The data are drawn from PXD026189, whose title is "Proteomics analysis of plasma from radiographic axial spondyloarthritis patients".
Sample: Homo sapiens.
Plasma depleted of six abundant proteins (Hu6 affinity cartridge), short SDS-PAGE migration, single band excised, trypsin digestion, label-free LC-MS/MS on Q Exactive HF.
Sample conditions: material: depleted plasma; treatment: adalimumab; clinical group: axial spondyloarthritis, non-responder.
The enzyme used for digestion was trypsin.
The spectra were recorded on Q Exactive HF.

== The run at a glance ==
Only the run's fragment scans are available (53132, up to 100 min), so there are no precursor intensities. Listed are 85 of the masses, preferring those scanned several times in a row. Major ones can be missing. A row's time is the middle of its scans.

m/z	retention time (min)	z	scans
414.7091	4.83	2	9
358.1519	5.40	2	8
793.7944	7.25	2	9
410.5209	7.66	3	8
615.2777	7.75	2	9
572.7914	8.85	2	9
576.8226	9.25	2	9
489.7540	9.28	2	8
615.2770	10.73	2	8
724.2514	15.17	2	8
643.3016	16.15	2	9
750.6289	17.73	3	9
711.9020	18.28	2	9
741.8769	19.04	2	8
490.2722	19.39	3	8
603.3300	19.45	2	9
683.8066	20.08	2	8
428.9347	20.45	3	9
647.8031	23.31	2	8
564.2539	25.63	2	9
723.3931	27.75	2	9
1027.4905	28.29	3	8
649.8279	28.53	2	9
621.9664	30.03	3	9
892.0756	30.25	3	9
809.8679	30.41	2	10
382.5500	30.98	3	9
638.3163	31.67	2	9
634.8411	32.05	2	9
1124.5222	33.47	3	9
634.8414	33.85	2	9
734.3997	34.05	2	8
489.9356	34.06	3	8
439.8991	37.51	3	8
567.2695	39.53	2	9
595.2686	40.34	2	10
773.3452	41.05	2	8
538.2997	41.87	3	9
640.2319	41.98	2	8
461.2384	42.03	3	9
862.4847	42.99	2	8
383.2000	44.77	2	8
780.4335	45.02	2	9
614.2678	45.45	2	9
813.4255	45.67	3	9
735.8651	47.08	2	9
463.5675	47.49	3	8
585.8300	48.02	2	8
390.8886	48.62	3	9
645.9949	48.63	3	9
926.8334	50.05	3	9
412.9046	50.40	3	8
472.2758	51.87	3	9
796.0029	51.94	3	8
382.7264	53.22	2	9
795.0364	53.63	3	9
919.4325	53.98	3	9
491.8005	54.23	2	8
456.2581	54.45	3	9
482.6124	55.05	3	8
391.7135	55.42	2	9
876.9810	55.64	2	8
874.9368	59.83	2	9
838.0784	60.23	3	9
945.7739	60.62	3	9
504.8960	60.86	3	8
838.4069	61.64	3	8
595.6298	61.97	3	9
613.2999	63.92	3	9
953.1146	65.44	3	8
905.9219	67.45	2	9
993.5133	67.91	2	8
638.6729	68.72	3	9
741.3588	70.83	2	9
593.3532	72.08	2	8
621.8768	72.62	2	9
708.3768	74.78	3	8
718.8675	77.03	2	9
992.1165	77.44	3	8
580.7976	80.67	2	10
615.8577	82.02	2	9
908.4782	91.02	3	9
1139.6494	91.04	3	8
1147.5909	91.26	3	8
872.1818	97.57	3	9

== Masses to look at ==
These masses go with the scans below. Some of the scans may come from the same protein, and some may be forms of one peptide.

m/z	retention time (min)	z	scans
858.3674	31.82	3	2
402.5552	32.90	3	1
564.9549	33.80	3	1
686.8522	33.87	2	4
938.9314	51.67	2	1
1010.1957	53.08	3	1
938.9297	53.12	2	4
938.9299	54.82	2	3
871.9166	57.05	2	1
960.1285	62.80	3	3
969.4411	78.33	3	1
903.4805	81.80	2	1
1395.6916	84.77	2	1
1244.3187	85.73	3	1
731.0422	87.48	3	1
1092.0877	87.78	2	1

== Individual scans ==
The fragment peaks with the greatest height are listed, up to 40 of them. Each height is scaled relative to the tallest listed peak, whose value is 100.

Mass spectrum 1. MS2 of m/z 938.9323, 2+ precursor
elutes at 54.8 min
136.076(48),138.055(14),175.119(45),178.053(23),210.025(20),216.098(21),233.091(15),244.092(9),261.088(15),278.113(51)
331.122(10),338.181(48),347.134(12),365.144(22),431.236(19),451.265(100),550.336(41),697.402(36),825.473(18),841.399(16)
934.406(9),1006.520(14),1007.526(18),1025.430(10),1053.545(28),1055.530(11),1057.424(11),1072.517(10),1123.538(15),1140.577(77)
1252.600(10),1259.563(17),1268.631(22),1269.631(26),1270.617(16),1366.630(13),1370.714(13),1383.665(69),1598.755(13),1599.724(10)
Peak annotations: {"y3": 451.265, "y9": 1140.577, "y11": 1383.665, "b2": 278.113, "y2": 338.181, "immonium Y": 136.076, "y1": 175.119, "y4": 550.336, "y5": 697.402, "y8": 1053.545, "y10": 1269.631, "b3": 365.144, "internal SQ": 216.098, "b2-17": 261.088, "y13": 1598.755, "y11-17": 1366.630, "b3-18": 347.134, "internal NQ(+0.98)S": 331.122, "y10-17": 1252.600, "internal NQ(+0.98)": 244.092}
Candidate peptides:
1. YNSQNQ(+0.98)SNNQFVLYR at M+1	0.90

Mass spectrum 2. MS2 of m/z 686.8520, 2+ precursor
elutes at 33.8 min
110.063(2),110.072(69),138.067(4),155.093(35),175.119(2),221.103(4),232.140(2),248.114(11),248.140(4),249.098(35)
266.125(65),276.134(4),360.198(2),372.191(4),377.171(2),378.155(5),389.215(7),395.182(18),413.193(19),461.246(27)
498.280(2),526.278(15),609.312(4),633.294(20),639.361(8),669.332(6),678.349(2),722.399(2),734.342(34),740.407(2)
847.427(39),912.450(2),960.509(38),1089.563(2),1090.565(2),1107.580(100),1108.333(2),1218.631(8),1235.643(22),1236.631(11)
Peak annotations: {"y10": 1107.580, "immonium H": 110.072, "b2": 266.125, "y8": 847.427, "y9": 960.509, "b2-17": 249.098, "y7": 734.342, "y4": 461.246, "y11": 1235.643, "y6": 633.294, "b3": 413.193, "b3-18": 395.182, "b4": 526.278, "b2-18": 248.114, "b5": 639.361, "internal QFL": 389.215, "y11-18^2": 609.312, "internal QF": 276.134, "internal QF-28": 248.140, "a4": 498.280, "b8": 912.450, "y1": 175.119, "y2": 232.140, "b6-18": 722.399, "b6": 740.407, "y10-18 isotope": 1090.565, "y3": 360.198, "y10-18": 1089.563}
Candidate peptides:
1. HQFLLTGDTQGR	0.99

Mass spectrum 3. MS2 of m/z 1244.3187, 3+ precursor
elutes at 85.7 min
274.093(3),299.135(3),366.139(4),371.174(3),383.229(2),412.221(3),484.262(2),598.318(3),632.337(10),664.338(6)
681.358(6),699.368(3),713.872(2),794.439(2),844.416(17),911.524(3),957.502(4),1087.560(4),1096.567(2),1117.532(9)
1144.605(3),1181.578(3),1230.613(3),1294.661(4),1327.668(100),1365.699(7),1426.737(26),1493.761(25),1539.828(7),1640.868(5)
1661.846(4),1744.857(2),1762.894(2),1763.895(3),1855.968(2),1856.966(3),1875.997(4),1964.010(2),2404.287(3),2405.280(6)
Peak annotations: {"y12": 1327.668, "y13": 1426.737, "b14": 1493.761, "y8": 844.416, "y6": 632.337, "y10": 1117.532, "b13": 1365.699, "y14": 1539.828, "y12^2": 664.338, "b23 isotope": 2405.280, "y15": 1640.868, "y9": 957.502, "b12": 1294.661, "b21-18^2": 1087.560, "b18": 1875.997, "b16": 1661.846, "internal PIC(+57.02)": 371.174, "y17 isotope": 1856.966, "b23": 2404.287, "b11": 1181.578, "b22-17^2": 1144.605, "internal PATLSQ": 598.318, "b17 isotope": 1763.895, "y11": 1230.613, "y13^2": 713.872, "b21^2": 1096.567, "b17": 1762.894, "internal PATL": 383.229, "internal PIC(+57.02)L": 484.262, "y17": 1855.968}
Candidate peptides:
1. STTDNDIALLHLAQPATLSQTIVPIC(+57.02)LPDSGLAER	0.90

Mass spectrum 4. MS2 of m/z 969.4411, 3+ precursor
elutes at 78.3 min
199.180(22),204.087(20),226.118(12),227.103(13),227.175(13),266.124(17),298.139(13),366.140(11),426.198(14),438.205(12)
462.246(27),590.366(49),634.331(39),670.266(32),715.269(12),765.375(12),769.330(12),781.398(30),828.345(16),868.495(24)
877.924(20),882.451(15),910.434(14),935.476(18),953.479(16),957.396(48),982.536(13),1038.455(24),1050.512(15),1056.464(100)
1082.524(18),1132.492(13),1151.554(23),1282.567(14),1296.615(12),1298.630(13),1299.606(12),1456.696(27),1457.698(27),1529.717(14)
Peak annotations: {"b9": 1056.464, "b8": 957.396, "y6": 634.331, "internal PEAQED": 670.266, "y7": 781.398, "internal PVHQ": 462.246, "b9-18": 1038.455, "y10": 1082.524, "y9-18": 935.476, "internal HQ": 266.124, "y9": 953.479, "b7": 828.345, "y8": 882.451, "internal PEAQ": 426.198, "b11": 1282.567, "internal PE": 227.103, "internal PEA": 298.139, "internal QP": 226.118, "y12": 1296.615, "y4": 438.205, "b6": 715.269}
Candidate peptides:
1. EGDHEFLEVPEAQEDVEATFPVHQPG	0.90

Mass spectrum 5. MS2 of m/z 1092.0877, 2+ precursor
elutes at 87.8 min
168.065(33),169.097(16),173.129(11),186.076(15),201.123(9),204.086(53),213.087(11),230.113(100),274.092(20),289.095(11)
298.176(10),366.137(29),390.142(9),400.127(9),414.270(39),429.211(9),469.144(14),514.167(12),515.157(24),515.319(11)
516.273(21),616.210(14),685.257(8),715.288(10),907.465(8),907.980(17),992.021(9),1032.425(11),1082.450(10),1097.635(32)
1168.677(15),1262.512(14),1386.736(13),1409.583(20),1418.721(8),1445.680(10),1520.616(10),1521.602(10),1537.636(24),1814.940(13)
Peak annotations: {"y4": 414.270, "y10": 1097.635, "y16^2": 907.980, "y11": 1168.677, "y13": 1386.736, "y16": 1814.940, "y5": 515.319, "a2": 173.129, "b3": 298.176, "b2": 201.123, "y18^2": 992.021, "internal PW(+31.99)L": 429.211}
Candidate peptides:
1. SLPAPW(+31.99)LSMAPVSWITPGLK	0.25
2. SLPAPWLSM(+31.99)APVSWITPGLK	0.10
3. none of these	0.65

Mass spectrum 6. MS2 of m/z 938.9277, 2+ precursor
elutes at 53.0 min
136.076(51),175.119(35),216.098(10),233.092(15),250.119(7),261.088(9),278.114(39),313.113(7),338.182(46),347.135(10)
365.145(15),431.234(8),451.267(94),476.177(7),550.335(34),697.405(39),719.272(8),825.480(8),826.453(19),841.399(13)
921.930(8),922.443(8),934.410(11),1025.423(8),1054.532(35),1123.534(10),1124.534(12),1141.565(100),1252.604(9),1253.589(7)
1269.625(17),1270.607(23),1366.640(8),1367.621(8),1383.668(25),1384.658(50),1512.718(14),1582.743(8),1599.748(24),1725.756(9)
Peak annotations: {"y9": 1141.565, "y3": 451.267, "immonium Y": 136.076, "y2": 338.182, "b2": 278.114, "y5": 697.405, "y8": 1054.532, "y1": 175.119, "y4": 550.335, "y11": 1383.668, "y13": 1599.748, "y6": 826.453, "y10": 1269.625, "b3": 365.145, "y12": 1512.718, "y9-17": 1124.534, "b3-18": 347.135, "internal QS": 216.098, "y10-17": 1252.604, "b2-17": 261.088, "y11-17": 1366.640, "b4-18": 476.177, "a2": 250.119}
Candidate peptides:
1. YNSQ(+0.98)NQSNNQ(+0.98)FVLYR	0.60
2. YNSQNQ(+0.98)SNNQ(+0.98)FVLYR	0.25
3. YNSQN(+0.98)QSNNQ(+0.98)FVLYR	0.05

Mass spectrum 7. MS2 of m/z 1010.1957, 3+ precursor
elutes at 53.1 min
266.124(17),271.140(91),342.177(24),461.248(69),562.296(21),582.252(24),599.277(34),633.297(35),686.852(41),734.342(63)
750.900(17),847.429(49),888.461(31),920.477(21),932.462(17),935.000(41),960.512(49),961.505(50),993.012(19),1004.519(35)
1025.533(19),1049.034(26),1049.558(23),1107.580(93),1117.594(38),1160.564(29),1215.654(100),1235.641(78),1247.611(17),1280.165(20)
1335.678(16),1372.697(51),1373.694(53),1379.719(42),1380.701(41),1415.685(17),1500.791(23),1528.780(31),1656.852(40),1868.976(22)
Relative to scan 2, this peptide measures about 1655.88 Da heavier. Shared peaks include that scan's y4, y6, y7, y8, y9, y10 and y11.
Peak annotations: {"y22^2": 1215.654, "y10": 1107.580, "b3": 271.140, "y11": 1235.641, "y4": 461.248, "y7": 734.342, "y12 isotope": 1373.694, "y12": 1372.697, "b18^2": 961.505, "y8": 847.429, "y9": 960.512, "y25^2": 1379.719, "y12^2": 686.852, "y17^2": 935.000, "b16": 1656.852, "y20^2": 1117.594, "precursor-17^3": 1004.519, "y6": 633.297, "b6": 599.277, "b17-18^2": 888.461, "b15": 1528.780, "b11": 1160.564, "b6-17": 582.252, "b4": 342.177, "y13": 1500.791, "y17": 1868.976, "internal PVHLD": 562.296, "y23^2": 1280.165, "b14": 1415.685, "internal HQ": 266.124, "b9": 932.462, "b12": 1247.611, "y13^2": 750.900, "y24-17^2": 1335.678}
Candidate peptides:
1. NGVAQEPVHLDSPAIKHQFLLTGDTQGR	0.99

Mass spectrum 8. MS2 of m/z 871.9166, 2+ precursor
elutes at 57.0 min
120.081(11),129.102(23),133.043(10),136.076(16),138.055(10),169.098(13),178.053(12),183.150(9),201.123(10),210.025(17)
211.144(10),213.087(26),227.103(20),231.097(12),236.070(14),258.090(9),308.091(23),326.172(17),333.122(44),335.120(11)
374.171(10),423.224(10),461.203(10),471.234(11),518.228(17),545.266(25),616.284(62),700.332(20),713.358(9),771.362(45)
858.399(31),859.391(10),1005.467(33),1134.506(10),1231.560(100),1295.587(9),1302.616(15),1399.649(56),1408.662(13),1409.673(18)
Peak annotations: {"y11": 1231.560, "y11^2": 616.284, "y13": 1399.649, "y7": 771.362, "y9": 1005.467, "y8": 858.399, "b2-18": 213.087, "y5": 545.266, "internal PE": 227.103, "y13^2": 700.332, "b3-18": 326.172, "y12": 1302.616, "internal PA": 169.098, "b2": 231.097, "immonium F": 120.081, "internal PEF": 374.171, "y10": 1134.506, "b4-18": 423.224, "internal PEFS": 461.203, "internal LP": 211.144, "internal LP-28": 183.150}
Candidate peptides:
1. ETLPAPEFSPEPESGR	0.99

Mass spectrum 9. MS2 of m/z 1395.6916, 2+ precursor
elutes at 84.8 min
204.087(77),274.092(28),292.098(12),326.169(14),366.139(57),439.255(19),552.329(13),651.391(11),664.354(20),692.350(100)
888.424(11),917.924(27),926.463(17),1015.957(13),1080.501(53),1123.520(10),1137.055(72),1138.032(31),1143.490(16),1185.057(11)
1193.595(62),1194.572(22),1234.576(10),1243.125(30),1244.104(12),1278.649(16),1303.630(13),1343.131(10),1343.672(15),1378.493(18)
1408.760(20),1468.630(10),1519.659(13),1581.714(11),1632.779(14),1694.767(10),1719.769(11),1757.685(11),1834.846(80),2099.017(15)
Peak annotations: {"b5": 692.350, "b15": 1834.846, "b19^2": 1137.055, "b20^2": 1193.595, "b18^2": 1080.501, "b21^2": 1243.125, "b15^2": 917.924, "a5": 664.354, "internal PVEL": 439.255, "b7": 926.463, "b22^2": 1278.649, "y19": 2099.017, "b13": 1632.779, "internal PVE": 326.169, "b10": 1303.630, "b20-17^2": 1185.057}
Candidate peptides:
1. YRSWVPHTFESELSDPVELLVAES	0.90

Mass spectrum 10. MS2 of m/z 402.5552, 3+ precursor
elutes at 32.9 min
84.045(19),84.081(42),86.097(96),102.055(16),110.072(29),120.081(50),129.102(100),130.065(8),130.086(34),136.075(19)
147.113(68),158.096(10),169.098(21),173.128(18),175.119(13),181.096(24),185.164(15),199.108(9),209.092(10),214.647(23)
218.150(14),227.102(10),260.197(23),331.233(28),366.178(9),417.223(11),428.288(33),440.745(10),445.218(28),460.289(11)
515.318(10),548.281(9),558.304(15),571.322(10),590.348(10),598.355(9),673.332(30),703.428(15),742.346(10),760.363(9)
Peak annotations: {"y1-18": 129.102, "immonium L/I": 86.097, "y1": 147.113, "immonium K-17": 84.081, "y1-17": 130.086, "y4": 428.288, "b6-18": 673.332, "immonium H": 110.072, "b4-18": 445.218, "y3": 331.233, "y4^2": 214.647, "y2": 260.197, "internal PA": 169.098, "immonium E-18": 84.045, "a1": 102.055, "b5-18": 558.304, "b2-18": 209.092, "b2": 227.102, "y5": 515.318, "y8^2": 440.745, "internal HLD": 366.178, "a2": 199.108, "b7-18": 760.363}
Candidate peptides:
1. EPVHLDSPAIK	0.99

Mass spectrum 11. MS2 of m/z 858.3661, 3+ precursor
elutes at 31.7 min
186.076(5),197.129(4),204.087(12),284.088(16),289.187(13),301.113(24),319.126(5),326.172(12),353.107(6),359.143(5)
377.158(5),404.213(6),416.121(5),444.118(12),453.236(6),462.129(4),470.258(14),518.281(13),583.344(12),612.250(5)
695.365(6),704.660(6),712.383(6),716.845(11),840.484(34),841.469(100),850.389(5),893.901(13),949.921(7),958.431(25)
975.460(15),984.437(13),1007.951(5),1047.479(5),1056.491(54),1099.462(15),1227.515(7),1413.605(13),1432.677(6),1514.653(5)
Peak annotations: {"y18^2": 1056.491, "y16^2": 958.431, "b3-18": 284.088, "y9": 1099.462, "y15^2": 893.901, "y8": 984.437, "y11": 1413.605, "y3": 289.187, "internal PVQ(+0.98)": 326.172, "b4-18": 444.118, "y16-17^2": 949.921, "y10": 1227.515, "y6": 695.365, "y4": 404.213, "y18-18^2": 1047.479, "y14^2": 850.389, "y12": 1514.653, "y17^2": 1007.951, "internal PV": 197.129, "b4": 462.129}
Candidate peptides:
1. EGDC(+57.02)PVQ(+0.98)SGKTWQDC(+57.02)EYKDAAK	0.99

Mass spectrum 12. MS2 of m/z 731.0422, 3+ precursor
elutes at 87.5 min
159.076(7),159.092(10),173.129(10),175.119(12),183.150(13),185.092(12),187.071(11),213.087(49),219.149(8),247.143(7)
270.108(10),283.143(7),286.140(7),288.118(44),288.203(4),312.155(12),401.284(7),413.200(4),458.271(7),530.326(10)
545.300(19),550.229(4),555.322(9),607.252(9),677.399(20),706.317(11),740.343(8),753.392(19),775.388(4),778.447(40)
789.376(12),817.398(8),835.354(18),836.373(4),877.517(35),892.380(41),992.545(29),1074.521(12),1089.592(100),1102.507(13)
Peak annotations: {"y9": 1089.592, "internal PD": 213.087, "b8": 892.380, "y6": 778.447, "y7": 877.517, "y8": 992.545, "y5": 677.399, "y9^2": 545.300, "b7": 835.354, "b10": 1102.507, "internal PD-28": 185.092, "y1": 175.119, "internal PDV": 312.155, "a10": 1074.521, "b6": 706.317, "b2": 187.071, "y4": 530.326, "b5": 555.322, "b3": 286.140, "y3": 401.284, "a2": 159.076, "y2": 288.203, "internal LRC(+47.98)E": 550.229, "internal PDVT": 413.200}
Candidate peptides:
1. DAVLRC(+47.98)EGPIPDVTFELLR	0.90

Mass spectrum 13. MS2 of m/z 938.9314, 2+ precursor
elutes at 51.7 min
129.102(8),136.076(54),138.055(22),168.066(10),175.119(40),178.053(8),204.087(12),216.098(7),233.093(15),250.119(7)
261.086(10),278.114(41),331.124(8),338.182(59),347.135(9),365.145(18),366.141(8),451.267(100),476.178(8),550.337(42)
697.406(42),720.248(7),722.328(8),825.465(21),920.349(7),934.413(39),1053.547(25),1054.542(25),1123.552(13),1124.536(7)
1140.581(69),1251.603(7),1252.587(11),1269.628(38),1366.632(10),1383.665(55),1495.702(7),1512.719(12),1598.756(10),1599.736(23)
Peak annotations: {"y3": 451.267, "y9": 1140.581, "y2": 338.182, "y11": 1383.665, "immonium Y": 136.076, "y5": 697.406, "y4": 550.337, "b2": 278.114, "y1": 175.119, "y10": 1269.628, "y8 isotope": 1054.542, "y8": 1053.547, "y13": 1599.736, "y6": 825.465, "b3": 365.145, "y9-17": 1123.552, "y12": 1512.719, "y10-17": 1252.587, "y11-17": 1366.632, "b2-17": 261.086, "b3-18": 347.135, "internal NSQ(+0.98)": 331.124, "b4-18": 476.178, "a2": 250.119, "b8-18": 920.349, "y10-18": 1251.603, "b6-17": 720.248}
Candidate peptides:
1. YNSQ(+0.98)NQ(+0.98)SNNQFVLYR	0.95

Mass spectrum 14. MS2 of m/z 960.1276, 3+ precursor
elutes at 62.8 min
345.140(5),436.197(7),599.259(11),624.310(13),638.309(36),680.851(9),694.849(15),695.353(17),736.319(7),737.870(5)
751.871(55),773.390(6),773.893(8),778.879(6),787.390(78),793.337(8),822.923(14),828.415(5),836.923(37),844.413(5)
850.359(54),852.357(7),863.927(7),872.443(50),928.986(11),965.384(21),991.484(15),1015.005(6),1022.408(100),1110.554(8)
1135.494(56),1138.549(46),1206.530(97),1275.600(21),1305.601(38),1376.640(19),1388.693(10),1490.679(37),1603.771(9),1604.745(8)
Peak annotations: {"y9": 1022.408, "y11": 1206.530, "b14^2": 787.390, "y10": 1135.494, "b13^2": 751.871, "y7": 850.359, "b16^2": 872.443, "b10": 1138.549, "y12": 1305.601, "b15^2": 836.923, "y14": 1490.679, "b11^2": 638.309, "y8": 965.384, "b11": 1275.600, "y13": 1376.640, "b12^2 isotope": 695.353, "b9": 991.484, "b12^2": 694.849, "y4": 599.259, "b17^2": 928.986, "b12": 1388.693, "y15": 1603.771, "a10": 1110.554, "y6": 793.337, "y3": 436.197, "b16-17^2": 863.927, "y5": 736.319, "b14-17^2": 778.879, "b19^2": 1015.005, "b4-18": 345.140, "b15-17^2": 828.415, "b8": 844.413}
Candidate peptides:
1. SSTSPDRIFFHLNAVALGDGGHYTC(+57.02)R	0.99

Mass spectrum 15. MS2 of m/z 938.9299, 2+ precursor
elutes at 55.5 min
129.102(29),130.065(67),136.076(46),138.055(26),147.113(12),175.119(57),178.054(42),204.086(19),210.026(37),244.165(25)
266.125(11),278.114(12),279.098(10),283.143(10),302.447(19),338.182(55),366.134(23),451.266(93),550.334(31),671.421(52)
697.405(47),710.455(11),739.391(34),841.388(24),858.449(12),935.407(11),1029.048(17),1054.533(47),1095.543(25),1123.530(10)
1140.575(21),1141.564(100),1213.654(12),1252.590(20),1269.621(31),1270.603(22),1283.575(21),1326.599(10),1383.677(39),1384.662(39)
The same precursor as scan 13, but 4 min later. A modification may sit on another residue here, which would move the fragments between the two sites. The peaks in common include scan 13's y1, y2, y3, y4, y5, y10 and y11.
Peak annotations: {"y9": 1141.564, "y3": 451.266, "y1": 175.119, "y2": 338.182, "y5": 697.405, "y8": 1054.533, "immonium Y": 136.076, "y11": 1383.677, "y10": 1269.621, "y4": 550.334, "b3": 366.134, "y10-17": 1252.590, "b2": 279.098}
Candidate peptides:
1. YN(+0.98)SQNQSNNQ(+0.98)FVLYR	0.60
2. YN(+0.98)SQNQSN(+0.98)NQFVLYR	0.20
3. YN(+0.98)SQNQSNN(+0.98)QFVLYR	0.20

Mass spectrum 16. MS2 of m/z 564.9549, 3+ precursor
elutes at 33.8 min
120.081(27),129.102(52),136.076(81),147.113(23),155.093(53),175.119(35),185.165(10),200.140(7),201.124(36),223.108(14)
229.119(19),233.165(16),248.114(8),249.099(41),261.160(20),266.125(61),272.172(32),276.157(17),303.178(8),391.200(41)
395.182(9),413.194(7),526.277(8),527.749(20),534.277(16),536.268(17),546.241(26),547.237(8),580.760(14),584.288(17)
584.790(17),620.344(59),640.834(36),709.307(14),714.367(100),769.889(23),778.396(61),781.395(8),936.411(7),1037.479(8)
Relative to scan 2, the neutral mass is about 320.15 Da heavier. Recurring here: that scan's b2, b3, b4 and y1. Moved by the same mass: that scan's y4 to 781.395 (y6 here).
Peak annotations: {"y12^2": 714.367, "immonium Y": 136.076, "b2": 266.125, "y13^2": 778.396, "y6^2": 391.200, "b2-17": 249.099, "y11^2": 640.834, "y1": 175.119, "immonium F": 120.081, "y13-17^2": 769.889, "internal FL": 261.160, "y9^2": 527.749, "y10^2 isotope": 584.790, "y10^2": 584.288, "y4^2": 276.157, "y4-17": 534.277, "internal FL-28": 233.165, "b3-18": 395.182, "y6": 781.395, "b4": 526.277, "b2-18": 248.114, "b3": 413.194, "y8-17": 936.411}
Candidate peptides:
1. HQFLLTGDTQ(+0.98)GRYR	0.98

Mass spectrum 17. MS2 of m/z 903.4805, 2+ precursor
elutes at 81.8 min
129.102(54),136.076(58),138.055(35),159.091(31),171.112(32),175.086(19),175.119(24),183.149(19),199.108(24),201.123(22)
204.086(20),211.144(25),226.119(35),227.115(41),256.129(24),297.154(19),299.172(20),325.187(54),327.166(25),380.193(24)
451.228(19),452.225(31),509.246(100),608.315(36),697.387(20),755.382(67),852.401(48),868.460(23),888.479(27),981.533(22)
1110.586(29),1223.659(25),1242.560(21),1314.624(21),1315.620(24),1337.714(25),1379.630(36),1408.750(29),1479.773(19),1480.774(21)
Peak annotations: {"y5": 509.246, "y7": 755.382, "y2": 227.115, "y6": 608.315, "internal PQ": 226.119, "a2": 171.112, "y4": 452.225, "y10": 1110.586, "y13": 1408.750, "y11": 1223.659, "b4": 327.166, "y12": 1337.714, "b2": 199.108, "b3": 256.129, "b5-18": 380.193, "y8": 868.460, "y9": 981.533, "y14 isotope": 1480.774, "a4": 299.172, "internal PGAA": 297.154, "b6-18": 451.228, "y14": 1479.773}
Candidate peptides:
1. TPGAAANLELIFVGPQHA	0.99

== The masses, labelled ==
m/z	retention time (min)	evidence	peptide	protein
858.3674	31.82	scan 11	EGDC(+57.02)PVQ(+0.98)SGKTWQDC(+57.02)EYKDAAK	KNG1
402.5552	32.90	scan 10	EPVHLDSPAIK	A1BG
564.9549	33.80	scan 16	HQFLLTGDTQ(+0.98)GRYR	A1BG
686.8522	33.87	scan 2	HQFLLTGDTQGR	A1BG
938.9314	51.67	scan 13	YNSQ(+0.98)NQ(+0.98)SNNQFVLYR	KNG1
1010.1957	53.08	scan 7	NGVAQEPVHLDSPAIKHQFLLTGDTQGR	A1BG
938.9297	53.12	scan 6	YNSQ(+0.98)NQSNNQ(+0.98)FVLYR (site uncertain)	KNG1
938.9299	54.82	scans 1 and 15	YNSQNQ(+0.98)SNNQFVLYR at M+1	KNG1
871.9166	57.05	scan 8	ETLPAPEFSPEPESGR	A1BG
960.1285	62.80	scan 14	SSTSPDRIFFHLNAVALGDGGHYTC(+57.02)R	A1BG
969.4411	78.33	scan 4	EGDHEFLEVPEAQEDVEATFPVHQPG	A1BG
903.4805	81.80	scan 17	TPGAAANLELIFVGPQHA	A1BG
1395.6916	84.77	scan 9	YRSWVPHTFESELSDPVELLVAES	A1BG
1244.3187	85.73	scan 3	STTDNDIALLHLAQPATLSQTIVPIC(+57.02)LPDSGLAER	PROC
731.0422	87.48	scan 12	DAVLRC(+47.98)EGPIPDVTFELLR	A1BG
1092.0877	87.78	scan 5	SLPAPW(+31.99)LSMAPVSWITPGLK (only a guess)	A1BG, if the peptide is right

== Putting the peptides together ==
- Scans 1, 6, 11, 13 and 15: 2 peptides of Kininogen-1 (KNG1, P01042). These scans cover residues 44-58 and 80-101 of its 644 residues.
- Scans 2, 4, 7, 8, 9, 10, 12, 14, 16 and 17: 10 peptides of Alpha-1B-glycoprotein (A1BG, P04217). These scans cover residues 63-92, 153-178, 255-280, 304-319, 418-436, 448-465 and 472-495 of its 495 residues. Scan 5 may belong here too.